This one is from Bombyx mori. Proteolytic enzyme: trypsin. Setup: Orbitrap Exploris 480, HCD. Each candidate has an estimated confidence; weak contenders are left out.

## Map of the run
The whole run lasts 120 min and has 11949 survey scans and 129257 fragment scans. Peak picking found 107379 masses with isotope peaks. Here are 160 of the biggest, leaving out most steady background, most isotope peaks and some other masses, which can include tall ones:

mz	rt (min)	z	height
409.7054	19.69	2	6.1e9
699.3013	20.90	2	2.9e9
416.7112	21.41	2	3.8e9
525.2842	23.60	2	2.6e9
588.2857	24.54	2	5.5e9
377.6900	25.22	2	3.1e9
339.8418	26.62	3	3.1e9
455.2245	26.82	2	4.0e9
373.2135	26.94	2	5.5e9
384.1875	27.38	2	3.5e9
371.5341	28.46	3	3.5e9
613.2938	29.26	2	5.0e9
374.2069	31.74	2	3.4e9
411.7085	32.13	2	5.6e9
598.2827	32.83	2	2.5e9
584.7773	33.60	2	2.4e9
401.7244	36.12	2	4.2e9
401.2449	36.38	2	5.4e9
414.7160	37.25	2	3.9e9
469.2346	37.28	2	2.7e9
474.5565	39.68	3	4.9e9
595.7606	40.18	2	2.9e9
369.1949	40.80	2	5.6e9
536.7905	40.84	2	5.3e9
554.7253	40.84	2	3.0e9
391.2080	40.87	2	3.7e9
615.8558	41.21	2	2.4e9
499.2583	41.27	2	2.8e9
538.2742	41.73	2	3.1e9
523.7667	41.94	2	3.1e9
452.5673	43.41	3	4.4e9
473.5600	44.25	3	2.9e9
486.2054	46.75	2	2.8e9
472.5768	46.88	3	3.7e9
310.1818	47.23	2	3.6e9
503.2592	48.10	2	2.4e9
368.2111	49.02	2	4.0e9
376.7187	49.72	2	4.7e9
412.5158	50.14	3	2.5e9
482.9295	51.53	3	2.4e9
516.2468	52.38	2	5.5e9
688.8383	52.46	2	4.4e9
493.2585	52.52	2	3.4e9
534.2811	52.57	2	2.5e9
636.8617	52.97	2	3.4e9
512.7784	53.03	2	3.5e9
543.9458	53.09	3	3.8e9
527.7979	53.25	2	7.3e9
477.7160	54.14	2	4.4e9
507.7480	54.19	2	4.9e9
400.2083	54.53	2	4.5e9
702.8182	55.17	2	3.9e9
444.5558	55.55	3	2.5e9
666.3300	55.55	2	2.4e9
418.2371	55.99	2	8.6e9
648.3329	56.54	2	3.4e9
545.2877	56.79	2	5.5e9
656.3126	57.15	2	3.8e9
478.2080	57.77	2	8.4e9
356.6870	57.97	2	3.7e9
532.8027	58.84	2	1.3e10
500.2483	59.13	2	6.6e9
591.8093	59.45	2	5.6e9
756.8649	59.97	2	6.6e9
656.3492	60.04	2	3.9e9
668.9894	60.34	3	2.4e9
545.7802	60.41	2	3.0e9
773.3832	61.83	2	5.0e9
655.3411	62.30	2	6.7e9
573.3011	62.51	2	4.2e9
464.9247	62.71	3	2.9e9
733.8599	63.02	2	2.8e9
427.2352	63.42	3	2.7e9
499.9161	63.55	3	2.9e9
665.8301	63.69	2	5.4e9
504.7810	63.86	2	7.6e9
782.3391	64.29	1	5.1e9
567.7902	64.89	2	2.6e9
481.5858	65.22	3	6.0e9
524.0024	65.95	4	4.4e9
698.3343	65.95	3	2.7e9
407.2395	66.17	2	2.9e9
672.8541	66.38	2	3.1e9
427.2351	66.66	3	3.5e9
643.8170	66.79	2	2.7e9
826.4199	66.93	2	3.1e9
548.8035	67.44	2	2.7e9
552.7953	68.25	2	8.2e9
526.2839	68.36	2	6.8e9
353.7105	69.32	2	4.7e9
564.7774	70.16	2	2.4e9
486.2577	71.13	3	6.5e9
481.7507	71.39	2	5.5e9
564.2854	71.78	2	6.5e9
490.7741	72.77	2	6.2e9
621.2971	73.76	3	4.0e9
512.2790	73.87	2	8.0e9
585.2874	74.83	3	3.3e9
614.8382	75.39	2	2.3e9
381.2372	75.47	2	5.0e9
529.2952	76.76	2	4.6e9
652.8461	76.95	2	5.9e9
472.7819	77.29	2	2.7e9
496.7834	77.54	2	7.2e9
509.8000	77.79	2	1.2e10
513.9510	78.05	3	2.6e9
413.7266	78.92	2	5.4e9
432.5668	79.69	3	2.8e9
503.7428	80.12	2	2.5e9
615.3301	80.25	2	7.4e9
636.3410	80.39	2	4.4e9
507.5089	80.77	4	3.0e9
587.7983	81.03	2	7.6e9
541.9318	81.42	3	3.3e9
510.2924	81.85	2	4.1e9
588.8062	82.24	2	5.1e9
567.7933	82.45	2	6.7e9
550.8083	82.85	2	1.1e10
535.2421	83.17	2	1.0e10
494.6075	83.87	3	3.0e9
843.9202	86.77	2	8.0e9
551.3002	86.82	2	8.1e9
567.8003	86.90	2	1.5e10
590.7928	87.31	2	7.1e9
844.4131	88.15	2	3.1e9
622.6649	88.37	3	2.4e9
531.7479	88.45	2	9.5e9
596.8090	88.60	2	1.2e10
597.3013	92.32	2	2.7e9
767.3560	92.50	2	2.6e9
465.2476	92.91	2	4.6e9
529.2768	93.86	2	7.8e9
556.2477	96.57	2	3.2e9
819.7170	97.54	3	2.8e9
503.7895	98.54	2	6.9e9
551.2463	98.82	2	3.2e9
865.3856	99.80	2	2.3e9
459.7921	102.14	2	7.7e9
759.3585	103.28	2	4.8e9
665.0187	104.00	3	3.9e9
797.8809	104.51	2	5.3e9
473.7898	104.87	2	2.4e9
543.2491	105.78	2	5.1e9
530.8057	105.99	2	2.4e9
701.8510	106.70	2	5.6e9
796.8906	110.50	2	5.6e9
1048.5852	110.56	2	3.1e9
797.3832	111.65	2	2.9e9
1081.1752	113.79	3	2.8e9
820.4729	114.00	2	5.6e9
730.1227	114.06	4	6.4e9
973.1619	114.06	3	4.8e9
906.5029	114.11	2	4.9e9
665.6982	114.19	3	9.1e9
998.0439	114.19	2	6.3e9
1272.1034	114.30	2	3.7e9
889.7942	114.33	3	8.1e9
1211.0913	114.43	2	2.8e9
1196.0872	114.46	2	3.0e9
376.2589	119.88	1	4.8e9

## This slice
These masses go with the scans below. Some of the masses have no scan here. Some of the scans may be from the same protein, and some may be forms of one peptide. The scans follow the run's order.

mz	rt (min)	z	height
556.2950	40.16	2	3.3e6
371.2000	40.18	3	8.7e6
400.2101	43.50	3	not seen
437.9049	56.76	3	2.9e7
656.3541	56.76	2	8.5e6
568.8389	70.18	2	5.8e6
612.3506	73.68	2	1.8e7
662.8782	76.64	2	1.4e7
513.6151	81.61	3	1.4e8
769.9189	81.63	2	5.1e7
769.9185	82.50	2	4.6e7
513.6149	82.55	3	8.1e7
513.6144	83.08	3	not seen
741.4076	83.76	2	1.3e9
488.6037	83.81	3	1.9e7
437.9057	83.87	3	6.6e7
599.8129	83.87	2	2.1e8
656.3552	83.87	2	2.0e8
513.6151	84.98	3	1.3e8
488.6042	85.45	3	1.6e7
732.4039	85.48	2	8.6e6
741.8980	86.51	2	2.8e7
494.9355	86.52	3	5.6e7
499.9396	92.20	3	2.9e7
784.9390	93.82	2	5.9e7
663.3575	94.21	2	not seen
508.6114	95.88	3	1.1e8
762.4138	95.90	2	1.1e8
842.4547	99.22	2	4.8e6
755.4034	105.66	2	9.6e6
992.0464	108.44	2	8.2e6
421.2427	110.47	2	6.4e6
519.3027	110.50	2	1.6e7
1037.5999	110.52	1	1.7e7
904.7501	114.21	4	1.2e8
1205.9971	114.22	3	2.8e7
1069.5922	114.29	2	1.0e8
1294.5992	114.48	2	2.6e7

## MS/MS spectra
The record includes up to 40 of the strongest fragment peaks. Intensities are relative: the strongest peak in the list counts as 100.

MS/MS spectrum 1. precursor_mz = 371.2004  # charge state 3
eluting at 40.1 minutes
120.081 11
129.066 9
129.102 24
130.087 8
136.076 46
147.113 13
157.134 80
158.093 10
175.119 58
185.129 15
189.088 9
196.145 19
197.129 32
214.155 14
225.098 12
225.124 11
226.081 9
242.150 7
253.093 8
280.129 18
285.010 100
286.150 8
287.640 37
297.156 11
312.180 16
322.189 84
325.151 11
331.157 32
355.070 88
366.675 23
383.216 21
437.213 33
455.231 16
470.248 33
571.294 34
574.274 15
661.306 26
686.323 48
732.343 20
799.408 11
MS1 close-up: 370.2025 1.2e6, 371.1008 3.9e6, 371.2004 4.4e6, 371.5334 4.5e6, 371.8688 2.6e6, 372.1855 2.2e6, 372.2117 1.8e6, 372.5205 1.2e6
Possible identities:
#1 ALQLDTSAHR - 0.99
From: Vitellogenin (VG, Q27309)
Annotated peaks: 157.134 = a2, 175.119 = y1, 686.323 = y6, 571.294 = y5, 470.248 = y4, 383.216 = y3, 455.231 = y8-H2O²⁺, 312.180 = y2, 185.129 = b2, 799.408 = y7, 158.093 = y1-NH3, 286.150 = y5²⁺

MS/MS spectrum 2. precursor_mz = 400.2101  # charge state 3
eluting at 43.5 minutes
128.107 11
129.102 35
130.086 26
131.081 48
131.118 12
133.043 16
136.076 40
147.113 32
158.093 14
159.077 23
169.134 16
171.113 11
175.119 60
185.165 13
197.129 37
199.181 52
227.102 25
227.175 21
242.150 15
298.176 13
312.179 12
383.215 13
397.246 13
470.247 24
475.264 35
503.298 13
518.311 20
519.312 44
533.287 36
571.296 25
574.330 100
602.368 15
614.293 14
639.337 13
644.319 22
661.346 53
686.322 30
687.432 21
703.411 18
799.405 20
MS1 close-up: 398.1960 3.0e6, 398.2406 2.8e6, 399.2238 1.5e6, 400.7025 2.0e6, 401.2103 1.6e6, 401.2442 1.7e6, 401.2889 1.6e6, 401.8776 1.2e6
Compared with scan 1, the neutral mass is about 87.03 Da heavier. The peaks in common include that scan's y1, y2, y3, y4, y5, y6 and y7.
Possible identities:
#1 SALQLDTSAHR - 0.99
From: Vitellogenin (VG, Q27309)
Annotated peaks: 175.119 = y1, 131.081 = a2, 686.322 = y6, 571.296 = y5, 470.247 = y4, 159.077 = b2, 799.405 = y7, 158.093 = y1-NH3, 383.215 = y3, 312.179 = y2

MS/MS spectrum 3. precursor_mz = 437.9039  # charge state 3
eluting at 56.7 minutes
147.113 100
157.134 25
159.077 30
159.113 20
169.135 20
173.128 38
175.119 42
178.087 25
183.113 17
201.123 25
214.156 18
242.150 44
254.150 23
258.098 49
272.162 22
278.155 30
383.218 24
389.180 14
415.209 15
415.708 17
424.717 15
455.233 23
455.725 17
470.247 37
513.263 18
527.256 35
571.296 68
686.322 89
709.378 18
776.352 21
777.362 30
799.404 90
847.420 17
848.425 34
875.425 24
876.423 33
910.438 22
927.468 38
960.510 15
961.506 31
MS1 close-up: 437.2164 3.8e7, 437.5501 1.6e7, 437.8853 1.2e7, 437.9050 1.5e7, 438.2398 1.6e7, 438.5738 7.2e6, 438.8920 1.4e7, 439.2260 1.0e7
Compared with scan 2, the neutral mass is about 113.08 Da heavier. Shared peaks include that scan's y1, y3, y4, y5, y6 and y7. Shifted by that mass: that scan's b2 to 272.162 (b3 here).
Possible identities:
#1 ISALQLDTSAHR - 0.99
From: Vitellogenin (VG, Q27309)
Annotated peaks: 799.404 = y7, 686.322 = y6, 571.296 = y5, 242.150 = LQ internal, 175.119 = y1, 173.128 = a2, 927.468 = y8, 470.247 = y4, 159.077 = SA internal, 201.123 = b2, 383.218 = y3, 254.150 = b3-H2O, 455.233 = y8-H2O²⁺, 272.162 = b3, 910.438 = y8-NH3, 214.156 = LQ-CO internal, 183.113 = b2-H2O, 455.725 = y8-NH3²⁺

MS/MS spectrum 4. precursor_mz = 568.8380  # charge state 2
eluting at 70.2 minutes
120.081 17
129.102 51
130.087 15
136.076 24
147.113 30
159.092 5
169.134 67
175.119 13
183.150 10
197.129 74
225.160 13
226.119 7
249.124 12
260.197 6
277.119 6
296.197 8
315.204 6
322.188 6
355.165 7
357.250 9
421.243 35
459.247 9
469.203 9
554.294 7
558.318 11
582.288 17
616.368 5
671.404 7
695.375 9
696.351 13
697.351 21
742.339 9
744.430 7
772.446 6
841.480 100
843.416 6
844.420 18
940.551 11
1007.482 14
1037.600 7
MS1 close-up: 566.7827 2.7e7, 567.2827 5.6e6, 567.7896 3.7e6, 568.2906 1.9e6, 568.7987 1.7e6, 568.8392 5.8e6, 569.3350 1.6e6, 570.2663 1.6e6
Possible identities:
#1 VPVPQENLIK - 0.99
From: Vitellogenin (VG, Q27309)
Annotated peaks: 841.480 = y7, 197.129 = b2, 169.134 = a2, 129.102 = y1-H2O, 421.243 = y7²⁺, 147.113 = y1, 582.288 = PQENL internal, 130.087 = y1-NH3, 940.551 = y8, 695.375 = PQENLI internal, 469.203 = PQEN internal, 296.197 = b3, 226.119 = PQ internal, 744.430 = y6, 1037.600 = y9, 355.165 = PQE internal, 260.197 = y2, 616.368 = y5

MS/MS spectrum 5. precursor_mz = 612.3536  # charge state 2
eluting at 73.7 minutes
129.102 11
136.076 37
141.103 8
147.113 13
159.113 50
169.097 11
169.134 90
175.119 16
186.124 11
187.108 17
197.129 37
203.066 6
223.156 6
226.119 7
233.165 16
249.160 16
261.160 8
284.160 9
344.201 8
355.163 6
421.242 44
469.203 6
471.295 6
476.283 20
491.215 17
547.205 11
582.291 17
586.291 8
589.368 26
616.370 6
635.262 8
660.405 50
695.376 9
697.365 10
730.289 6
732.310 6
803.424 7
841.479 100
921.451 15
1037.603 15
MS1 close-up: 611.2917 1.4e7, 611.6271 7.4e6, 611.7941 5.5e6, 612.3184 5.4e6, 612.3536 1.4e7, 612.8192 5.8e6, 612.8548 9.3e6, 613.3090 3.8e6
Against scan 4, the neutral mass is about 87.03 Da heavier. Recurring here: that scan's y1, y5, y7, y7²⁺ and y9. Shifted by that mass: that scan's b2 to 284.160 (b3 here).
Possible identities:
#1 SVPVPQENLIK - 0.99
From: Vitellogenin (VG, Q27309)
Annotated peaks: 841.479 = y7, 159.113 = a2, 421.242 = y7²⁺, 187.108 = b2, 582.291 = PQENL internal, 1037.603 = y9, 147.113 = y1, 129.102 = y1-H2O, 169.097 = b2-H2O, 284.160 = b3, 695.376 = PQENLI internal, 355.163 = PQE internal, 469.203 = PQEN internal, 616.370 = y5

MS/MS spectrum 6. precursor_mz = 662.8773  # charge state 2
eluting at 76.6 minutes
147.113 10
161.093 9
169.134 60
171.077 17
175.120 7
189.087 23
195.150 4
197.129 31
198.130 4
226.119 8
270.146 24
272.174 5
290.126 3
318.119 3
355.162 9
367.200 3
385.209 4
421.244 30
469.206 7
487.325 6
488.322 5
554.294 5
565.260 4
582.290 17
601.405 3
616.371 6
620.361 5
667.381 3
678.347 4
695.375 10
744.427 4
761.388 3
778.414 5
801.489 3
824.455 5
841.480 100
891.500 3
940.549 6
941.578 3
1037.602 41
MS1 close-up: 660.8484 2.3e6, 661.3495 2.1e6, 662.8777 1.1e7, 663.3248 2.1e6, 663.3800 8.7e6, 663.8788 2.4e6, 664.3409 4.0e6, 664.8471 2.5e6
Against scan 5, this peptide measures about 101.05 Da heavier. Shared peaks include scan 5's y1, y5, y7, y7²⁺ and y9. Shifted by that mass: that scan's b3 to 385.209 (b4 here).
Possible identities:
#1 TSVPVPQENLIK - 0.99
From: Vitellogenin (VG, Q27309)
Annotated peaks: 841.480 = y7, 169.134 = VP-CO internal, 1037.602 = y9, 197.129 = VP internal, 421.244 = y7²⁺, 270.146 = b3-H2O, 189.087 = b2, 171.077 = b2-H2O, 582.290 = PQENL internal, 147.113 = y1, 695.375 = PQENLI internal, 355.162 = PQE internal, 161.093 = a2, 226.119 = PQ internal, 469.206 = PQEN internal, 940.549 = y8, 616.371 = y5, 487.325 = y4, 824.455 = y7-NH3, 744.427 = y6, 385.209 = b4, 367.200 = b4-H2O

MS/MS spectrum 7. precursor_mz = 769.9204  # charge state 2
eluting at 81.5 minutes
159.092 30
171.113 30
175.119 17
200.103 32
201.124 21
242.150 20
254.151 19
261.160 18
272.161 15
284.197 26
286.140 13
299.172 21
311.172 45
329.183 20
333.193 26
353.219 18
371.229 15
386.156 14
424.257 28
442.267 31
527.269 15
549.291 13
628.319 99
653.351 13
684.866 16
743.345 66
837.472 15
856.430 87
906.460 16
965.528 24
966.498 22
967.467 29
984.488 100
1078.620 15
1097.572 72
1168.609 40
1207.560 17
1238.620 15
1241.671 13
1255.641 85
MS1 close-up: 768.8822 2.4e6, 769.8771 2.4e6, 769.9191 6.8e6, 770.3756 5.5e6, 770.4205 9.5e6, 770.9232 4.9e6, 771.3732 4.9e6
Possible identities:
#1 GLISALQLDTSAH[Carbamidomethyl]R - 0.70
From: Vitellogenin (VG, Q27309), if the peptide is right
Annotated peaks: 984.488 = y8, 628.319 = y5, 856.430 = y7, 1255.641 = y11, 1097.572 = y9, 743.345 = y6, 1168.609 = y10, 442.267 = b5, 171.113 = b2, 967.467 = y8-NH3, 424.257 = b5-H2O, 284.197 = b3, 201.124 = IS internal, 242.150 = LQ internal, 254.151 = ISA-H2O internal, 353.219 = b4-H2O, 175.119 = y1, 684.866 = y12²⁺, 272.161 = ISA internal, 527.269 = y4, 371.229 = b4, 1238.620 = y11-NH3, 549.291 = y9²⁺

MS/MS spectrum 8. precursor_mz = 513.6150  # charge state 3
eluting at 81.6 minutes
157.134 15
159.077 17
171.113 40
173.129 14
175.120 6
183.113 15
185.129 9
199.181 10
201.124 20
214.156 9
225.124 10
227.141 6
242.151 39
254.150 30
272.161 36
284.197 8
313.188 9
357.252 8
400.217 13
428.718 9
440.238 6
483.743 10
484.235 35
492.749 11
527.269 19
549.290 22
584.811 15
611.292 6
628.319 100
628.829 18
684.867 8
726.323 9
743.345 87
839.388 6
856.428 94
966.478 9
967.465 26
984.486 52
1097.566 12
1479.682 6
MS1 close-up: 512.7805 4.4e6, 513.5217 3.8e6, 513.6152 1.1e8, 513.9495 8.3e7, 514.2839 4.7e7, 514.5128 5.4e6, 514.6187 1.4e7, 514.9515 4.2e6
Possible identities:
#1 GLISALQLDTSAH[Carbamidomethyl]R - 0.70
From: Vitellogenin (VG, Q27309), if the peptide is right
Annotated peaks: 628.319 = y5, 856.428 = y7, 743.345 = y6, 984.486 = y8, 171.113 = b2, 242.151 = LQ internal, 272.161 = ISA internal, 484.235 = y8-NH3²⁺, 254.150 = ISA-H2O internal, 967.465 = y8-NH3, 549.290 = y9²⁺, 201.124 = IS internal, 527.269 = y4, 159.077 = SA internal, 157.134 = AL-CO internal, 183.113 = IS-H2O internal, 584.811 = y10²⁺, 173.129 = IS-CO internal, 400.217 = SALQ internal, 1097.566 = y9, 492.749 = y8²⁺, 483.743 = y8-H2O²⁺, 966.478 = y8-H2O, 185.129 = AL internal, 214.156 = LQ-CO internal, 313.188 = ALQ internal, 428.718 = y7²⁺, 726.323 = y6-NH3, 284.197 = b3, 684.867 = y12²⁺, 440.238 = y3, 175.120 = y1, 611.292 = y5-NH3

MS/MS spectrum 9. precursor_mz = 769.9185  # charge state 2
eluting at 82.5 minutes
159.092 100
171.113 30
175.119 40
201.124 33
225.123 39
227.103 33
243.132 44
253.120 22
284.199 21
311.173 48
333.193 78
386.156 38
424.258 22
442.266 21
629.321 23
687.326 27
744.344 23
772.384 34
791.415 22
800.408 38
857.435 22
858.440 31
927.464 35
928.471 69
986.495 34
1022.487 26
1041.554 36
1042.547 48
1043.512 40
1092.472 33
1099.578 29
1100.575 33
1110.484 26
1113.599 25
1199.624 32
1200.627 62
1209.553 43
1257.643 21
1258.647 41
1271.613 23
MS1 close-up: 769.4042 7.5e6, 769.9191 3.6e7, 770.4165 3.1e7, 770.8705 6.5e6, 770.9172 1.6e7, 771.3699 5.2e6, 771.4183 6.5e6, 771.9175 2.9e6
Possible identities: no confident match

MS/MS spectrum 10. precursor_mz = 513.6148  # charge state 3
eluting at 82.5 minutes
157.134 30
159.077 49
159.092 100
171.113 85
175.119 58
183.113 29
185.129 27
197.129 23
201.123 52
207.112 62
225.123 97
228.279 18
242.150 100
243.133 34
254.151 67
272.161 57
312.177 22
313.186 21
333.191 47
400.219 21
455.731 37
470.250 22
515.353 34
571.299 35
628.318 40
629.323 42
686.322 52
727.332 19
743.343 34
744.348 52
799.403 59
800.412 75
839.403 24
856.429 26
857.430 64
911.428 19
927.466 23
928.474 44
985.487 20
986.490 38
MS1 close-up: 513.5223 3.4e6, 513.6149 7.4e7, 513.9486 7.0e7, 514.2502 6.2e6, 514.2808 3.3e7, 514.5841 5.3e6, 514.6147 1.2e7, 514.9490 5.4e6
Possible identities:
#1 GLISALQLD[Carbamidomethyl]TSAHR - 0.25
#2 [Carbamidomethyl]-GLISALQLDTSAHR - 0.20
From: Vitellogenin (VG, Q27309), if the peptide is right
Annotated peaks (top candidate): 171.113 = b2, 175.119 = y1, 628.318 = y11²⁺, 571.299 = y5, 743.343 = y6, 856.429 = y7, 839.403 = y7-NH3, 312.177 = y2, 470.250 = y4

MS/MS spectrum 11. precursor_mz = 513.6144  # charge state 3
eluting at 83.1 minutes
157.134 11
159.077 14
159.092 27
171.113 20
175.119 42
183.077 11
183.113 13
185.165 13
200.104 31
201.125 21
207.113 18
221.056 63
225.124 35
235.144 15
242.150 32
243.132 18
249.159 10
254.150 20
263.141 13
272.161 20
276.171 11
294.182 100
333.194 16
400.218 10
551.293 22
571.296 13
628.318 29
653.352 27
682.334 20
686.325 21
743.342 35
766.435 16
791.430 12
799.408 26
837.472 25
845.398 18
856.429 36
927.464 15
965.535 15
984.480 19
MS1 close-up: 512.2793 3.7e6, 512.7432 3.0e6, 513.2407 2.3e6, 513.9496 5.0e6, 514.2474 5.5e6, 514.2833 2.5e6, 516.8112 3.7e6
Possible identities:
#1 GLISALQLD[Carbamidomethyl]TSAHR - 0.45
#2 GLISALQLDTSAH[Carbamidomethyl]R - 0.25
From: Vitellogenin (VG, Q27309), if the peptide is right
Annotated peaks (top candidate): 175.119 = y1, 856.429 = y7, 743.342 = y6, 628.318 = y11²⁺, 272.161 = ISA internal, 254.150 = ISA-H2O internal, 171.113 = b2, 984.480 = y8, 571.296 = y5, 400.218 = SALQ internal

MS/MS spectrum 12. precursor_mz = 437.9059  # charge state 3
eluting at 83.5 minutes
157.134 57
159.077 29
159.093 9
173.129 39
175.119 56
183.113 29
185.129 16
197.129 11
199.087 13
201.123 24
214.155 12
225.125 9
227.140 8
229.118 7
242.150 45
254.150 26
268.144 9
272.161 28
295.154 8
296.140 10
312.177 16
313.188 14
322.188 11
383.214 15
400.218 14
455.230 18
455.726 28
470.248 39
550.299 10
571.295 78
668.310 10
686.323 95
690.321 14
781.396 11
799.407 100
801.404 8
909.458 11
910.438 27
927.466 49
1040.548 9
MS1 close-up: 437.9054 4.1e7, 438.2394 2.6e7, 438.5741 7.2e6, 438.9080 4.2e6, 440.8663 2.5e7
Same precursor as scan 3, but 27 min later. The peaks in common include that scan's b3, y1, y3, y4, y5, y6, y7 and y8.
Possible identities:
#1 ISALQLDTSAHR - 0.99
From: Vitellogenin (VG, Q27309)
Annotated peaks: 799.407 = y7, 686.323 = y6, 571.295 = y5, 157.134 = AL-CO internal, 175.119 = y1, 927.466 = y8, 242.150 = LQ internal, 173.129 = a2, 470.248 = y4, 183.113 = b2-H2O, 159.077 = SA internal, 272.161 = b3, 455.726 = y8-NH3²⁺, 910.438 = y8-NH3, 254.150 = b3-H2O, 201.123 = b2, 455.230 = y8-H2O²⁺, 312.177 = y2, 185.129 = AL internal, 383.214 = y3, 400.218 = SALQ internal, 313.188 = ALQ internal, 214.155 = LQ-CO internal, 781.396 = y7-H2O, 909.458 = y8-H2O, 668.310 = y6-H2O, 1040.548 = y9, 295.154 = y2-NH3, 229.118 = LD internal

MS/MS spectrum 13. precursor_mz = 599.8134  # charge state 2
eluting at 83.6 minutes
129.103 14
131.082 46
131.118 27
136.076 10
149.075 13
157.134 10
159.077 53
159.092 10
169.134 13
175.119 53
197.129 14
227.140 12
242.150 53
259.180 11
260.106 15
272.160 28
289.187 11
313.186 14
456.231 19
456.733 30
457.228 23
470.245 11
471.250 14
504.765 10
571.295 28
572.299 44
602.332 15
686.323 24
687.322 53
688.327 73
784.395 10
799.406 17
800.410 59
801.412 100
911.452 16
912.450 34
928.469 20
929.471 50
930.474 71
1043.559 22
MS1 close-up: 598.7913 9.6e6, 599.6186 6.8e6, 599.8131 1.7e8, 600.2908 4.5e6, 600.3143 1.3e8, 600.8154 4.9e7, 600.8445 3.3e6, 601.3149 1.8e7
The same neutral mass as scan 2, in a different charge state, but 40 min later. Recurring here: scan 2's b2, y1, y4, y5, y6 and y7.
Possible identities:
#1 SALQLDTSAHR - 0.99
From: Vitellogenin (VG, Q27309)
Annotated peaks: 159.077 = b2, 175.119 = y1, 131.082 = a2, 571.295 = y5, 272.160 = b3, 686.323 = y6, 799.406 = y7, 313.186 = ALQ internal, 470.245 = y4

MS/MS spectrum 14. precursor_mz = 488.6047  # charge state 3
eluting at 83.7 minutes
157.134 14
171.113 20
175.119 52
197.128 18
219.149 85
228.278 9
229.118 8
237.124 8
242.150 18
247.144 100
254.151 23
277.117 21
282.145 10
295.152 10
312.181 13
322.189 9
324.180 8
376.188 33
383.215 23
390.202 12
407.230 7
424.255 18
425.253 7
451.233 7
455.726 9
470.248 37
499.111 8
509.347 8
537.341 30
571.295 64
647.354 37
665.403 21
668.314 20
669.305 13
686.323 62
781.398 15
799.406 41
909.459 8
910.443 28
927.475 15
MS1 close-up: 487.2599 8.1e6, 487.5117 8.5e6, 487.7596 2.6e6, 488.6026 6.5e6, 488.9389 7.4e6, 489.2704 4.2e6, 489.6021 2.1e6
Against scan 12, the neutral mass is about 152.10 Da heavier. The peaks in common include scan 12's y1, y2, y3, y4, y5, y6, y7 and y8. Shifted by that mass: scan 12's b3 to 424.255 (b5 here).
Possible identities:
#1 GLIS[Dehydrated]ALQLDTSAHR - 0.85
From: Vitellogenin (VG, Q27309)
Annotated peaks: 571.295 = y5, 686.323 = y6, 175.119 = y1, 799.406 = y7, 470.248 = y4, 647.354 = y12²⁺, 537.341 = b6, 910.443 = y8-NH3, 254.151 = IS[Dehydrated]A internal, 383.215 = y3, 665.403 = b7, 668.314 = y6-H2O, 171.113 = b2, 424.255 = b5, 242.150 = LQ internal, 927.475 = y8, 781.398 = y7-H2O, 312.181 = y2, 669.305 = y6-NH3, 295.152 = y2-NH3, 455.726 = y8-NH3²⁺, 909.459 = y8-H2O, 229.118 = LD internal, 509.347 = a6

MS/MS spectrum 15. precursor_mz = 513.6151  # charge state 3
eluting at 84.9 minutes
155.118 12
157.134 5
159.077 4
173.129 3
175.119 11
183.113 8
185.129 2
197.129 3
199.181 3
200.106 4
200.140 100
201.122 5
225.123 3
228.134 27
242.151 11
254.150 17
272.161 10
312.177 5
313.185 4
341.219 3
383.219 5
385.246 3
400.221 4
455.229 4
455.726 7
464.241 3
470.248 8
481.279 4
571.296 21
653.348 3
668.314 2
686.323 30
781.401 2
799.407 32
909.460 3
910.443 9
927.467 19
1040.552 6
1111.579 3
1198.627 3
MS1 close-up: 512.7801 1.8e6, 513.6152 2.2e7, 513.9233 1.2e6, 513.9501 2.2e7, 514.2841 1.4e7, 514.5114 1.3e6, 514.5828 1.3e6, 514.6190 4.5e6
Relative to scan 14, this peptide measures about 75.03 Da heavier. The peaks in common include that scan's y1, y2, y3, y4, y5, y6, y7 and y8.
Possible identities:
#1 [Carbamidomethyl]-GLISALQLDTSAHR - 0.70
From: Vitellogenin (VG, Q27309), if the peptide is right
Annotated peaks: 200.140 = a2, 799.407 = y7, 686.323 = y6, 228.134 = b2, 571.296 = y5, 927.467 = y8, 254.150 = ISA-H2O internal, 175.119 = y1, 242.151 = LQ internal, 272.161 = ISA internal, 910.443 = y8-NH3, 470.248 = y4, 183.113 = IS-H2O internal, 455.726 = y8-NH3²⁺, 1040.552 = y9, 157.134 = AL-CO internal, 201.122 = IS internal, 383.219 = y3, 312.177 = y2, 481.279 = b5-H2O, 159.077 = SA internal, 400.221 = SALQ internal, 455.229 = y8-H2O²⁺, 313.185 = ALQ internal, 173.129 = IS-CO internal, 1111.579 = y10, 341.219 = b3, 909.460 = y8-H2O, 1198.627 = y11, 464.241 = y8²⁺, 385.246 = LISA internal, 185.129 = AL internal, 781.401 = y7-H2O, 668.314 = y6-H2O

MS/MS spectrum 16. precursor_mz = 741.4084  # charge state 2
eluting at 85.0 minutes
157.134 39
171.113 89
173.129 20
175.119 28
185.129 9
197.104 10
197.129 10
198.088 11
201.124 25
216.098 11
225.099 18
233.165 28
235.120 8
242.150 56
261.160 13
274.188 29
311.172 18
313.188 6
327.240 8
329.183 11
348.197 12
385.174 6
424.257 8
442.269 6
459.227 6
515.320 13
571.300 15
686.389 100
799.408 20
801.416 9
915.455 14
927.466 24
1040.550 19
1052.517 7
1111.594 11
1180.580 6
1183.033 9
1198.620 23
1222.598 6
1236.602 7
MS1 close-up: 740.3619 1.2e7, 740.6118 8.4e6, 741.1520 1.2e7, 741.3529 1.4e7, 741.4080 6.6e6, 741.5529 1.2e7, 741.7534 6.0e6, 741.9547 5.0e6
Against scan 14, the neutral mass is about 18.01 Da heavier. The peaks in common include scan 14's b2, y1, y5, y7 and y8. Shifted by that mass: that scan's b5 to 442.269.
Possible identities:
#1 GLISALQLDTSAHR - 0.99
From: Vitellogenin (VG, Q27309)
Annotated peaks: 171.113 = b2, 175.119 = y1, 927.466 = y8, 1198.620 = y11, 799.408 = y7, 1040.550 = y9, 571.300 = y5, 1111.594 = y10, 424.257 = b5-H2O, 313.188 = ALQ internal, 442.269 = b5

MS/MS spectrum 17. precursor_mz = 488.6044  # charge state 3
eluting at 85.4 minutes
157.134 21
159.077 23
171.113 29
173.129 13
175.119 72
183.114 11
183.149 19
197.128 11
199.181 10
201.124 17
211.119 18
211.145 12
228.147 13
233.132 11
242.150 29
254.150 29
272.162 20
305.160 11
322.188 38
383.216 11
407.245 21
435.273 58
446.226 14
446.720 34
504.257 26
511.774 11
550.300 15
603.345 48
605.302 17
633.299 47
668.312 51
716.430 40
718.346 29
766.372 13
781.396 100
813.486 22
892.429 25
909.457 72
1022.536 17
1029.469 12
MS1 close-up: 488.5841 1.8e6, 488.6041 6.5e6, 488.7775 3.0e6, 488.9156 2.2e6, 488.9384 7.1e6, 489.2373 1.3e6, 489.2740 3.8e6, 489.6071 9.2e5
Possible identities:
#1 GLISALQLD[Dehydrated]TSAHR - 0.35
#2 GLISALQLDTS[Dehydrated]AHR - 0.25
#3 GLISALQLDT[Dehydrated]SAHR - 0.25
From: Vitellogenin (VG, Q27309)
Annotated peaks (top candidate): 781.396 = y7, 909.457 = y8, 175.119 = y1, 668.312 = y6, 446.720 = y8-NH3²⁺, 171.113 = b2, 254.150 = ISA-H2O internal, 242.150 = LQ internal, 892.429 = y8-NH3, 159.077 = SA internal, 272.162 = ISA internal, 201.124 = IS internal, 1022.536 = y9, 446.226 = y8-H2O²⁺, 173.129 = IS-CO internal, 511.774 = y9²⁺, 183.114 = IS-H2O internal, 383.216 = y3

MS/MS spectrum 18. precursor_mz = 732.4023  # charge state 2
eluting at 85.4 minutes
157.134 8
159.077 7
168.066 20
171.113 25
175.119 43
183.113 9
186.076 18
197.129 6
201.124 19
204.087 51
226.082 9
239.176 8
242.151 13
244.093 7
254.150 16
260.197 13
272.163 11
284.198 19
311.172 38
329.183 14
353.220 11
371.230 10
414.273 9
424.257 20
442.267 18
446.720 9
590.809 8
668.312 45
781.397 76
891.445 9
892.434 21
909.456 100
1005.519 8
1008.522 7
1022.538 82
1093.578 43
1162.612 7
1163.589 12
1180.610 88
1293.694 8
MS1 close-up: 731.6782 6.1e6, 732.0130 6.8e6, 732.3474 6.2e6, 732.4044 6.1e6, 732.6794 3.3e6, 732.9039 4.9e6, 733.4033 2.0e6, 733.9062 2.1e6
Possible identities:
#1 GLISALQLD[Dehydrated]TSAHR - 0.35
#2 GLISALQLDT[Dehydrated]SAHR - 0.25
#3 GLISALQLDTS[Dehydrated]AHR - 0.25
From: Vitellogenin (VG, Q27309)
Annotated peaks (top candidate): 909.456 = y8, 1180.610 = y11, 1022.538 = y9, 781.397 = y7, 668.312 = y6, 1093.578 = y10, 175.119 = y1, 171.113 = b2, 892.434 = y8-NH3, 424.257 = b5-H2O, 201.124 = IS internal, 284.198 = b3, 442.267 = b5, 254.150 = ISA-H2O internal, 242.151 = LQ internal, 1163.589 = y11-NH3, 272.163 = ISA internal, 353.220 = b4-H2O, 371.230 = b4, 891.445 = y8-H2O, 414.273 = a5, 446.720 = y8-NH3²⁺, 183.113 = IS-H2O internal, 1293.694 = y12, 1005.519 = y9-NH3, 590.809 = y11²⁺, 159.077 = SA internal

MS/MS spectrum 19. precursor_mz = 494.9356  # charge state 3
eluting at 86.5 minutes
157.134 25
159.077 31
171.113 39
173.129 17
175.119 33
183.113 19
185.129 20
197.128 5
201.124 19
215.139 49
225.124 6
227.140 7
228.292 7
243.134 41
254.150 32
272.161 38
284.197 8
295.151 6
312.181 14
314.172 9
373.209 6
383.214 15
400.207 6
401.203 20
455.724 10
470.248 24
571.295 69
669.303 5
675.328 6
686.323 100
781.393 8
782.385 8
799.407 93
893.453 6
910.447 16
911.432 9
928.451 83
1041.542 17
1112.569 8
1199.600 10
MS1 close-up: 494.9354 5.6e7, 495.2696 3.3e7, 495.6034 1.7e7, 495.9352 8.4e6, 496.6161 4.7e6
Compared with scan 16, the neutral mass is about 0.98 Da heavier. Recurring here: scan 16's b2, y1, y5 and y7. Moved by the same mass: scan 16's y8 to 928.451, y9 to 1041.542, y10 to 1112.569, y11 to 1199.600.
Possible identities:
#1 GLISALQ[Deamidated]LDTSAHR - 0.99
From: Vitellogenin (VG, Q27309)
Annotated peaks: 686.323 = y6, 799.407 = y7, 928.451 = y8, 571.295 = y5, 215.139 = LQ[Deamidated]-CO internal, 243.134 = LQ[Deamidated] internal, 171.113 = b2, 272.161 = ISA internal, 175.119 = y1, 254.150 = ISA-H2O internal, 159.077 = SA internal, 157.134 = AL-CO internal, 470.248 = y4, 185.129 = AL internal, 401.203 = SALQ[Deamidated] internal, 201.124 = IS internal, 183.113 = IS-H2O internal, 173.129 = IS-CO internal, 1041.542 = y9, 910.447 = y8-H2O, 383.214 = y3, 312.181 = y2, 455.724 = y8-H2O²⁺, 1199.600 = y11, 314.172 = ALQ[Deamidated] internal, 781.393 = y7-H2O, 284.197 = b3, 1112.569 = y10, 782.385 = y7-NH3, 400.207 = y7²⁺, 295.151 = y2-NH3, 669.303 = y6-NH3

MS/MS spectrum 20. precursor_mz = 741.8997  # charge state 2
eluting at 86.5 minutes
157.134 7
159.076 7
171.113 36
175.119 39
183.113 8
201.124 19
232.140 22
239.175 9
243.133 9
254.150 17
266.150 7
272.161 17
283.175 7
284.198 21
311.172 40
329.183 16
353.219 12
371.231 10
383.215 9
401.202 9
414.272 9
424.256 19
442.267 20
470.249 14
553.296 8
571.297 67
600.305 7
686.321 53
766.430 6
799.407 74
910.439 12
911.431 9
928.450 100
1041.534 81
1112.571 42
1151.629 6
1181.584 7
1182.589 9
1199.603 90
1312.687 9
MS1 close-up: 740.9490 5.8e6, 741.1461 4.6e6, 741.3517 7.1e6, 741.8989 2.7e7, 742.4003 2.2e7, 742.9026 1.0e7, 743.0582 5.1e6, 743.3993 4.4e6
Same neutral mass as scan 19, at another charge and at about the same time. The peaks in common include scan 19's y4, y5, y6, y7, y8, y9, y10 and y11.
Possible identities:
#1 GLISALQ[Deamidated]LDTSAHR - 0.99
From: Vitellogenin (VG, Q27309)
Annotated peaks: 928.450 = y8, 1199.603 = y11, 1041.534 = y9, 799.407 = y7, 571.297 = y5, 686.321 = y6, 1112.571 = y10, 175.119 = y1, 171.113 = b2, 284.198 = b3, 442.267 = b5, 201.124 = IS internal, 424.256 = b5-H2O, 254.150 = ISA-H2O internal, 272.161 = ISA internal, 470.249 = y4, 353.219 = b4-H2O, 910.439 = y8-H2O, 371.231 = b4, 414.272 = a5, 401.202 = SALQ[Deamidated] internal, 1312.687 = y12, 243.133 = LQ[Deamidated] internal, 1182.589 = y11-H2O 13C, 911.431 = y8-NH3, 383.215 = y3, 183.113 = IS-H2O internal, 1181.584 = y11-H2O, 159.076 = SA internal, 600.305 = y11²⁺

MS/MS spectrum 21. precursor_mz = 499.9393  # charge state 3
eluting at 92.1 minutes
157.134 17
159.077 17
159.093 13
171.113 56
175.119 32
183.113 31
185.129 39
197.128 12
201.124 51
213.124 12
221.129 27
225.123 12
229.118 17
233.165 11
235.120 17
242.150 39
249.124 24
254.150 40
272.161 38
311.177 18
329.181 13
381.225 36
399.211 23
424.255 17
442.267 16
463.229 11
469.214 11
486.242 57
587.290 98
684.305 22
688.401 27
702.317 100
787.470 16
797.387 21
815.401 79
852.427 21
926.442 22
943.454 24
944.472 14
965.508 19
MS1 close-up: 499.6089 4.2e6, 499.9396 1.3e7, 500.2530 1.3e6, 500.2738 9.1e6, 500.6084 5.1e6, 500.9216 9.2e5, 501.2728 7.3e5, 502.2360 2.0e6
Against scan 16, this peptide measures about 15.99 Da heavier. Recurring here: scan 16's b2, b5 and y1. Shifted by that mass: scan 16's y5 to 587.290, y7 to 815.401, y8 to 943.454.
Possible identities:
#1 GLISALQLDTSAH[Oxidation]R - 0.75
From: Vitellogenin (VG, Q27309), if the peptide is right
Annotated peaks: 702.317 = y6, 587.290 = y5, 815.401 = y7, 486.242 = y4, 171.113 = b2, 201.124 = IS internal, 254.150 = ISA-H2O internal, 185.129 = AL internal, 242.150 = LQ internal, 272.161 = ISA internal, 175.119 = y1, 183.113 = IS-H2O internal, 943.454 = y8, 399.211 = y3, 926.442 = y8-NH3, 684.305 = y6-H2O, 797.387 = y7-H2O, 159.077 = SA internal, 424.255 = b5-H2O, 157.134 = AL-CO internal, 229.118 = LD internal, 442.267 = b5, 463.229 = y8-H2O²⁺, 469.214 = y4-NH3

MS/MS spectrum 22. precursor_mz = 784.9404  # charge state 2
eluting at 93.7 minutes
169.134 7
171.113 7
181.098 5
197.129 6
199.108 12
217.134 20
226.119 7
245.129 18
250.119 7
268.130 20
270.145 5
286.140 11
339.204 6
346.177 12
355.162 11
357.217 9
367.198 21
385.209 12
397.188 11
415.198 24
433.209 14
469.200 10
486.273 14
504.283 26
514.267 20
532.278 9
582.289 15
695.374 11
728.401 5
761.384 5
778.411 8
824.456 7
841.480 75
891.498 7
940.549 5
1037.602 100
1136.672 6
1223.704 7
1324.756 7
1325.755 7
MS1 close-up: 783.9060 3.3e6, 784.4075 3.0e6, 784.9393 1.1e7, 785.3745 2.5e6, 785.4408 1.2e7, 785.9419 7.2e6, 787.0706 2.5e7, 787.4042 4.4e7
Relative to scan 6, this peptide measures about 244.13 Da heavier. Shared peaks include that scan's y7, y8 and y9. Moved by the same mass: scan 6's b2 to 433.209 (b4 here).
Possible identities:
#1 FPTSVPVPQENLIK - 0.90
From: Vitellogenin (VG, Q27309)
Annotated peaks: 1037.602 = y9, 841.480 = y7, 504.283 = a5, 415.198 = b4-H2O, 514.267 = b5-H2O, 217.134 = a2, 268.130 = PTS-H2O internal, 245.129 = b2, 582.289 = PQENL internal, 433.209 = b4, 199.108 = PT internal, 385.209 = PTSV internal, 346.177 = b3, 695.374 = PQENLI internal, 355.162 = PQE internal, 286.140 = PTS internal, 532.278 = b5, 1324.756 = y12, 1325.755 = y12 13C, 226.119 = PQ internal, 169.134 = VP-CO internal, 171.113 = PT-CO internal, 1223.704 = y11, 824.456 = y7-NH3, 1136.672 = y10, 197.129 = VP internal, 728.401 = b7, 181.098 = PT-H2O internal, 940.549 = y8

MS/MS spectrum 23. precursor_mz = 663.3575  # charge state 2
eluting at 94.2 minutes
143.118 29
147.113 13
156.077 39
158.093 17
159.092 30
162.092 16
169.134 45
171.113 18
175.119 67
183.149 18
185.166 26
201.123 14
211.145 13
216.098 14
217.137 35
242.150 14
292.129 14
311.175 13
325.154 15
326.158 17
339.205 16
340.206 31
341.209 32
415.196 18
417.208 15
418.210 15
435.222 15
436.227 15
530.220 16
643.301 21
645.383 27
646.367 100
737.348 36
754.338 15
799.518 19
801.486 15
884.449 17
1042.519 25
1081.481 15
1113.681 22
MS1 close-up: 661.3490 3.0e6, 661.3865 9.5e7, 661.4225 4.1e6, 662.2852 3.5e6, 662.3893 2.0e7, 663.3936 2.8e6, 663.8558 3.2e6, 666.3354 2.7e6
Compared with scan 16, the neutral mass is about 156.10 Da lighter. The peaks in common include scan 16's b2. Shifted by that mass: scan 16's y5 to 415.196 (y4 here), y7 to 643.301 (y6 here), y9 to 884.449 (y8 here), y11 to 1042.519 (y10 here).
Possible identities:
#1 GLISALQLDTSAH - 0.99
From: Vitellogenin (VG, Q27309)
Annotated peaks: 156.077 = y1, 143.118 = a2, 1042.519 = y10, 643.301 = y6, 171.113 = b2, 415.196 = y4, 884.449 = y8, 530.220 = y5, 754.338 = y7-NH3

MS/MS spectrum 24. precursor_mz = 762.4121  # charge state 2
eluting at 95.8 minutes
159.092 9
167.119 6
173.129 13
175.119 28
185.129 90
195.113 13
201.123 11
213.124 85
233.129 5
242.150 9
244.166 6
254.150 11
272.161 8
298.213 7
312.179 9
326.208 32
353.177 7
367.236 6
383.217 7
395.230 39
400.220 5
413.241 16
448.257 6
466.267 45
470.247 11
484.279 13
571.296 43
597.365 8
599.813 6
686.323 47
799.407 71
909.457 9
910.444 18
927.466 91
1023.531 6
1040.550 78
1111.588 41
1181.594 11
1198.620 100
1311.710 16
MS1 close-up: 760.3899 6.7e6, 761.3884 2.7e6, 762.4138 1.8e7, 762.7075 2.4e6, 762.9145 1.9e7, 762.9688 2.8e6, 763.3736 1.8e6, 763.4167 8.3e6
Against scan 16, this peptide measures about 42.01 Da heavier. Recurring here: that scan's y1, y5, y7, y8, y9, y10 and y11. Moved by the same mass: that scan's b2 to 213.124, b5 to 484.279.
Possible identities:
#1 [Acetyl]-GLISALQLDTSAHR - 0.90
From: Vitellogenin (VG, Q27309)
Annotated peaks: 1198.620 = y11, 927.466 = y8, 185.129 = a2, 213.124 = b2, 1040.550 = y9, 799.407 = y7, 686.323 = y6, 466.267 = b5-H2O, 571.296 = y5, 1111.588 = y10, 395.230 = b4-H2O, 326.208 = b3, 175.119 = y1, 910.444 = y8-NH3, 413.241 = b4, 1311.710 = y12, 484.279 = b5, 195.113 = b2-H2O, 173.129 = IS-CO internal, 254.150 = ISA-H2O internal, 470.247 = y4, 1181.594 = y11-NH3, 201.123 = IS internal, 242.150 = LQ internal, 909.457 = y8-H2O, 312.179 = y2, 272.161 = ISA internal, 597.365 = b6, 383.217 = y3, 298.213 = a3, 1023.531 = y9-NH3, 599.813 = y11²⁺, 400.220 = SALQ internal

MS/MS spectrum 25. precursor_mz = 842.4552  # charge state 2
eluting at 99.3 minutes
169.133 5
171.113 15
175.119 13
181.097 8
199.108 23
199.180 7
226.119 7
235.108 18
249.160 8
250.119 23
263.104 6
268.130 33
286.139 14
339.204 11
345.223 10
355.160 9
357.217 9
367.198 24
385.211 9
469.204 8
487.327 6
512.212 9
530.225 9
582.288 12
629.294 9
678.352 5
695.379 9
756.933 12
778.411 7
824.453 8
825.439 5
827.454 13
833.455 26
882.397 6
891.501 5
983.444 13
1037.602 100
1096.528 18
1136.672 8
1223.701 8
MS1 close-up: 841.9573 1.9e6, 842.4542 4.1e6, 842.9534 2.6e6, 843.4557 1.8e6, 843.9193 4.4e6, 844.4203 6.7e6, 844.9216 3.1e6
Relative to scan 22, this peptide measures about 115.03 Da heavier. Shared peaks include that scan's y9, y10 and y11.
Possible identities:
#1 DFPTSVPVPQENLIK - 0.90
From: Vitellogenin (VG, Q27309)
Annotated peaks: 1037.602 = y9, 268.130 = PTS-H2O internal, 833.455 = prec-H2O²⁺, 235.108 = a2, 286.139 = PTS internal, 582.288 = PQENL internal, 629.294 = b6-H2O, 355.160 = PQE internal, 695.379 = PQENLI internal, 530.225 = b5-H2O, 385.211 = PTSV internal, 824.453 = y7-NH3, 469.204 = PQEN internal, 1136.672 = y10, 1223.701 = y11, 487.327 = y4, 263.104 = b2

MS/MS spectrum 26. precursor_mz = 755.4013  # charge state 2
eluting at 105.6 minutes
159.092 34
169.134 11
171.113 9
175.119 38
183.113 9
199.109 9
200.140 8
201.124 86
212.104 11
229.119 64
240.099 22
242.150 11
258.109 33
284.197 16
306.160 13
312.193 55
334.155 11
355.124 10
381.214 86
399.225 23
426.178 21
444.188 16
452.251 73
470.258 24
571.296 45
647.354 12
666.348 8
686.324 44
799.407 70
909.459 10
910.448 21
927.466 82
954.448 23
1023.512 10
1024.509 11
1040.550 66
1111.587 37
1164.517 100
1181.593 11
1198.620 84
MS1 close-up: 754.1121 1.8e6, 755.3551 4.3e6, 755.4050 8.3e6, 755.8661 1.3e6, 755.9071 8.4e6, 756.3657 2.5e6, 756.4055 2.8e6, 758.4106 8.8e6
Against scan 16, this peptide measures about 27.99 Da heavier. The peaks in common include that scan's y1, y5, y7, y8 and y10. Shifted by that mass: scan 16's b5 to 470.258.
Possible identities:
#1 [Formyl]-GLISALQLDTSAHR - 0.90
From: Vitellogenin (VG, Q27309)
Annotated peaks: 381.214 = b4-H2O, 201.124 = IS internal, 927.466 = y8, 452.251 = b5-H2O, 799.407 = y7, 229.119 = LD internal, 312.193 = b3, 571.296 = y5, 686.324 = y6, 175.119 = y1, 1111.587 = y10, 470.258 = b5, 399.225 = b4, 910.448 = y8-NH3, 284.197 = a3, 647.354 = y12-H2O²⁺, 242.150 = LQ internal, 909.459 = y8-H2O, 183.113 = IS-H2O internal, 171.113 = a2, 199.109 = b2

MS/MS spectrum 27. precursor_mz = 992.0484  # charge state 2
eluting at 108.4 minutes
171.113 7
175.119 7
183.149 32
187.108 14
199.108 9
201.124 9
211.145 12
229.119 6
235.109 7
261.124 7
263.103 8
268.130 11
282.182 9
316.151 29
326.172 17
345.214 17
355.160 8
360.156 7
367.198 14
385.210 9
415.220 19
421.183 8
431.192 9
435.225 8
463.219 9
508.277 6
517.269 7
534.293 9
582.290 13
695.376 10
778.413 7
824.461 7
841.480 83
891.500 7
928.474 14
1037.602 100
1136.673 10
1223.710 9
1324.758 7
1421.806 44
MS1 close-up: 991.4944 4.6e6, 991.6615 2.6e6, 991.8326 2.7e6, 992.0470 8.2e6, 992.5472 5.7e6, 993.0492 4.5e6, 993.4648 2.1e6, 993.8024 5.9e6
Relative to scan 25, this peptide measures about 299.19 Da heavier. Recurring here: that scan's y9, y10 and y11.
Possible identities:
#1 VSLDFPTSVPVPQENLIK - 0.90
From: Vitellogenin (VG, Q27309)
Annotated peaks: 1037.602 = y9, 841.480 = y7, 1421.806 = y13, 316.151 = SLD internal, 415.220 = b4, 928.474 = b9-H2O, 187.108 = b2, 582.290 = PQENL internal, 695.376 = PQENLI internal, 1136.673 = y10, 199.108 = PT internal, 282.182 = b3-H2O, 201.124 = SL internal, 463.219 = SLDF internal, 385.210 = PTSV internal, 1223.710 = y11, 263.103 = DF internal, 355.160 = PQE internal, 235.109 = DF-CO internal, 171.113 = PT-CO internal, 360.156 = DFP internal, 824.461 = y7-NH3, 1324.758 = y12, 229.119 = LD internal

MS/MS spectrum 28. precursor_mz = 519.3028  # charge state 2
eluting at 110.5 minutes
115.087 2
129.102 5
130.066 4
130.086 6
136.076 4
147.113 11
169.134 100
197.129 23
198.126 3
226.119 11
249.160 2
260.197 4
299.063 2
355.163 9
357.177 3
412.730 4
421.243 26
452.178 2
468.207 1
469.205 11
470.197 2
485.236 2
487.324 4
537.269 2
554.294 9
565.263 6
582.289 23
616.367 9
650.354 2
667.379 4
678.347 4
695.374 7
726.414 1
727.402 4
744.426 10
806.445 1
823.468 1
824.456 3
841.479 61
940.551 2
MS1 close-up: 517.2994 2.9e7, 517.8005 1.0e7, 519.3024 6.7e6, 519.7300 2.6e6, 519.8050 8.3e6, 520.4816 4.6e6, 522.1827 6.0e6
Relative to scan 4, this peptide measures about 99.07 Da lighter. Shared peaks include scan 4's y1, y2, y5, y6, y7, y7²⁺ and y8. Shifted by that mass: scan 4's b3 to 197.129 (b2 here).
Possible identities:
#1 PVPQENLIK - 0.99
From: Vitellogenin (VG, Q27309)
Annotated peaks: 169.134 = a2, 841.479 = y7, 421.243 = y7²⁺, 197.129 = b2, 582.289 = PQENL internal, 469.205 = PQEN internal, 147.113 = y1, 226.119 = PQ internal, 744.426 = y6, 616.367 = y5, 355.163 = PQE internal, 695.374 = PQENLI internal, 130.086 = y1-NH3, 129.102 = y1-H2O, 487.324 = y4, 727.402 = y6-NH3, 412.730 = y7-NH3²⁺, 260.197 = y2, 824.456 = y7-NH3, 357.177 = ENL internal, 198.126 = PQ-CO internal, 940.551 = y8, 485.236 = QENL internal, 823.468 = y7-H2O, 726.414 = y6-H2O

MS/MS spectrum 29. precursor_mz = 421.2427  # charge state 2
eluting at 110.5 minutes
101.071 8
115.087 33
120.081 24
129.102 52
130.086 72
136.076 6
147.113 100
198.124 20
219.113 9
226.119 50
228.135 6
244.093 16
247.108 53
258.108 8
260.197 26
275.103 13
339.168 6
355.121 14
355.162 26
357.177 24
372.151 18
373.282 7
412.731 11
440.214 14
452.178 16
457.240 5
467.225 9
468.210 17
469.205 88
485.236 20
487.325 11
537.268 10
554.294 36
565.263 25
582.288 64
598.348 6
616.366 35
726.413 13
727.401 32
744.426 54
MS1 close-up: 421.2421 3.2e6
Compared with scan 28, the neutral mass is about 196.12 Da lighter. The two peak together, so the shorter may have broken off the longer in the ion source. The peaks in common include that scan's y1, y2, y4, y5 and y6.
Possible identities:
#1 PQENLIK - 0.99
From: Vitellogenin (VG, Q27309)
Annotated peaks: 147.113 = y1, 469.205 = b4, 130.086 = y1-NH3, 582.288 = b5, 744.426 = y6, 129.102 = y1-H2O, 226.119 = b2, 554.294 = a5, 616.366 = y5, 727.401 = y6-NH3, 355.162 = b3, 260.197 = y2, 565.263 = b5-NH3, 357.177 = ENL internal, 198.124 = a2, 485.236 = QENL internal, 372.151 = QEN internal, 244.093 = EN internal, 452.178 = b4-NH3, 726.413 = y6-H2O, 412.731 = prec-NH3²⁺, 487.325 = y4, 101.071 = imm Q, 258.108 = QE internal, 373.282 = y3, 228.135 = NL internal, 339.168 = ENL-H2O internal

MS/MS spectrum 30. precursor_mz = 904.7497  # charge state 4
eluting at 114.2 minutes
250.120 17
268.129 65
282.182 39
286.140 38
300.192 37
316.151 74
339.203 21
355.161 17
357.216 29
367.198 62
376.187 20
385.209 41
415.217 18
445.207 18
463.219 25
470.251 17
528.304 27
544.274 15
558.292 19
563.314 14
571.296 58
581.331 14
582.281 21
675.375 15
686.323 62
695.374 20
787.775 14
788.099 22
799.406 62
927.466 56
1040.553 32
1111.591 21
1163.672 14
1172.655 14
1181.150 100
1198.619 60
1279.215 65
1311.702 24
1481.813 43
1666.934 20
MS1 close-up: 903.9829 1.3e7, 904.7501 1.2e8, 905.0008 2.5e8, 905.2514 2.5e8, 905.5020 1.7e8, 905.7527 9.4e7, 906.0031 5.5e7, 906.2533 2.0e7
Compared with scan 16, this peptide measures about 2134.17 Da heavier. Recurring here: that scan's y5, y7, y8, y9, y10 and y11.
Possible identities:
#1 IVSLDFPTSVPVPQENLIK[Carbamidomethyl]GLISALQLDTSAHR - 0.70
From: Vitellogenin (VG, Q27309), if the peptide is right
Annotated peaks: 1181.150 = y21²⁺, 316.151 = SLD internal, 1279.215 = y23²⁺, 268.129 = PTS-H2O internal, 799.406 = y7, 686.323 = y6, 1198.619 = y11, 571.296 = y5, 927.466 = y8, 1481.813 = y14, 385.209 = PTSV internal, 282.182 = b3-H2O, 286.140 = PTS internal, 300.192 = b3, 1040.553 = y9, 528.304 = b5, 463.219 = SLDF internal, 1311.702 = y12, 1111.591 = y10, 1666.934 = y15, 695.374 = PQENLI internal, 376.187 = LDF internal, 415.217 = VSLD internal, 470.251 = y4, 355.161 = PQE internal, 675.375 = b6, 581.331 = PTSVPV internal, 787.775 = y21³⁺

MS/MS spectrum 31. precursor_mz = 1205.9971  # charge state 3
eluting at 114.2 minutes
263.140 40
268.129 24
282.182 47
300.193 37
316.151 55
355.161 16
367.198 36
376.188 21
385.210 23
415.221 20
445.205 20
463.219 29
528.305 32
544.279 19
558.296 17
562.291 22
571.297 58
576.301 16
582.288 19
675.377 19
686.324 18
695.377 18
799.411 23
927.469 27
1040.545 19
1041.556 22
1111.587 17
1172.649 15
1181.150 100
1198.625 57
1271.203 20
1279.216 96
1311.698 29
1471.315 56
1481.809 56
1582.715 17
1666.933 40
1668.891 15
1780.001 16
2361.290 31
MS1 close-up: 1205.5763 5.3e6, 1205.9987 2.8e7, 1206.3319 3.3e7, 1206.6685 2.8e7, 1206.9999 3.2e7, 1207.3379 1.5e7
Relative to scan 16, this peptide measures about 2134.17 Da heavier. Shared peaks include that scan's y5, y7, y8, y9, y10 and y11.
Possible identities:
#1 IVSLDFPTSVPVPQENLIK[Carbamidomethyl]GLISALQLDTSAHR - 0.75
From: Vitellogenin (VG, Q27309), if the peptide is right
Annotated peaks: 1181.150 = y21²⁺, 1279.216 = y23²⁺, 571.297 = y5, 1198.625 = y11, 1481.809 = y14, 1471.315 = y27²⁺, 316.151 = SLD internal, 282.182 = b3-H2O, 1666.933 = y15, 300.193 = b3, 528.305 = b5, 2361.290 = y21, 463.219 = SLDF internal, 1311.698 = y12, 927.469 = y8, 385.210 = PTSV internal, 799.411 = y7, 1041.556 = b10-H2O, 376.188 = LDF internal, 415.221 = VSLD internal, 582.288 = PQENL internal, 675.377 = b6, 1040.545 = y9, 695.377 = PQENLI internal, 686.324 = y6, 1111.587 = y10, 355.161 = PQE internal, 1780.001 = y16, 1172.649 = y21-NH3²⁺

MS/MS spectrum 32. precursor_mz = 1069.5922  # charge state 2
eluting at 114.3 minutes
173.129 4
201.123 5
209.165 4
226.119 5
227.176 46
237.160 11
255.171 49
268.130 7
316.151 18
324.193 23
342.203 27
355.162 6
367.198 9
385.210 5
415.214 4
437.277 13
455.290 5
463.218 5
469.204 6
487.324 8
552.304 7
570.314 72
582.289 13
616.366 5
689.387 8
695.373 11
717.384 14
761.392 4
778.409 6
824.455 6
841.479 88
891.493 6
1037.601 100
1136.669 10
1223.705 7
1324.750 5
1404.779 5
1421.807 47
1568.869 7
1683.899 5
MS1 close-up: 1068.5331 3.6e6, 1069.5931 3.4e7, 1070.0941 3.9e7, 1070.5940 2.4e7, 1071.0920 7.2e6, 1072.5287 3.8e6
Compared with scan 27, this peptide measures about 155.09 Da heavier. The peaks in common include that scan's y7, y9, y10, y11, y12 and y13. Shifted by that mass: scan 27's b2 to 342.203 (b3 here), b4 to 570.314 (b5 here).
Possible identities:
#1 [Acetyl]-IVSLDFPTSVPVPQENLIK - 0.85
From: Vitellogenin (VG, Q27309)
Annotated peaks: 1037.601 = y9, 841.479 = y7, 570.314 = b5, 255.171 = b2, 1421.807 = y13, 227.176 = a2, 342.203 = b3, 324.193 = b3-H2O, 316.151 = SLD internal, 717.384 = b6, 437.277 = b4-H2O, 582.289 = PQENL internal, 237.160 = b2-H2O, 695.373 = PQENLI internal, 1136.669 = y10, 487.324 = y4, 689.387 = a6, 552.304 = b5-H2O, 1223.705 = y11, 1568.869 = y14, 355.162 = PQE internal, 469.204 = PQEN internal, 824.455 = y7-NH3, 1324.750 = y12, 201.123 = SL internal, 385.210 = PTSV internal, 1404.779 = y13-NH3, 1683.899 = y15, 455.290 = b4, 226.119 = PQ internal, 616.366 = y5, 463.218 = SLDF internal, 173.129 = SL-CO internal

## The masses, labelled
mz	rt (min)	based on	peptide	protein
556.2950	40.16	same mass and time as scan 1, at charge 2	ALQLDTSAHR	VG
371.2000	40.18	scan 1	ALQLDTSAHR	VG
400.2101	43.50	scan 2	SALQLDTSAHR	VG
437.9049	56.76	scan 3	ISALQLDTSAHR	VG
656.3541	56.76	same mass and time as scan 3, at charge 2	ISALQLDTSAHR	VG
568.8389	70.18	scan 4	VPVPQENLIK	VG
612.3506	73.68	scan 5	SVPVPQENLIK	VG
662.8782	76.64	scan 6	TSVPVPQENLIK	VG
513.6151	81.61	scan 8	GLISALQLDTSAH[Carbamidomethyl]R (uncertain)	VG, if the peptide is right
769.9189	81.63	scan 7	GLISALQLDTSAH[Carbamidomethyl]R (uncertain)	VG, if the peptide is right
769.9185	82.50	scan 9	unlabelled	-
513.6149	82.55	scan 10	GLISALQLD[Carbamidomethyl]TSAHR (only a guess)	VG, if the peptide is right
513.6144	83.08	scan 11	GLISALQLD[Carbamidomethyl]TSAHR (only a guess)	VG, if the peptide is right
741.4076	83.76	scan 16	GLISALQLDTSAHR	VG
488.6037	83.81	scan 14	GLIS[Dehydrated]ALQLDTSAHR	VG
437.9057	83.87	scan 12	ISALQLDTSAHR	VG
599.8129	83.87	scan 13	SALQLDTSAHR	VG
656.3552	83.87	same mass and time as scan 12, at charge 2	ISALQLDTSAHR	VG
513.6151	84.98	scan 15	[Carbamidomethyl]-GLISALQLDTSAHR (uncertain)	VG, if the peptide is right
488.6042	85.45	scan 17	GLISALQLD[Dehydrated]TSAHR (site uncertain)	VG
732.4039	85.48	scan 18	GLISALQLD[Dehydrated]TSAHR (site uncertain)	VG
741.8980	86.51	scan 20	GLISALQ[Deamidated]LDTSAHR	VG
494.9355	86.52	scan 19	GLISALQ[Deamidated]LDTSAHR	VG
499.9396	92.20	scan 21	GLISALQLDTSAH[Oxidation]R (uncertain)	VG, if the peptide is right
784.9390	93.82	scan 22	FPTSVPVPQENLIK	VG
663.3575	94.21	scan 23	GLISALQLDTSAH	VG
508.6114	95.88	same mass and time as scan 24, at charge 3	[Acetyl]-GLISALQLDTSAHR	VG
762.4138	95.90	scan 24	[Acetyl]-GLISALQLDTSAHR	VG
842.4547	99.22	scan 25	DFPTSVPVPQENLIK	VG
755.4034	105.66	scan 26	[Formyl]-GLISALQLDTSAHR	VG
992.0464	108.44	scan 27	VSLDFPTSVPVPQENLIK	VG
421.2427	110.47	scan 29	PQENLIK	VG
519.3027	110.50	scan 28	PVPQENLIK	VG
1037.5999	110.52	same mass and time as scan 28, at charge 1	PVPQENLIK	VG
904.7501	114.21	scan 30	IVSLDFPTSVPVPQENLIK[Carbamidomethyl]GLISALQLDTSAHR (uncertain)	VG, if the peptide is right
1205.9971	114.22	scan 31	IVSLDFPTSVPVPQENLIK[Carbamidomethyl]GLISALQLDTSAHR (uncertain)	VG, if the peptide is right
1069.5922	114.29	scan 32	[Acetyl]-IVSLDFPTSVPVPQENLIK	VG
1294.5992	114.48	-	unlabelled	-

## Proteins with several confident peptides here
- Scans 1, 2, 3, 4, 5, 6, 12, 13, 14, 16, 17, 18, 19, 20, 22, 23, 24, 25, 26, 27, 28, 29 and 32: 14 peptides of Vitellogenin (VG, Q27309). These scans cover residues 123-155 of its 1782 residues. Scans 7, 8, 10, 11, 15, 21, 30 and 31 may belong here too.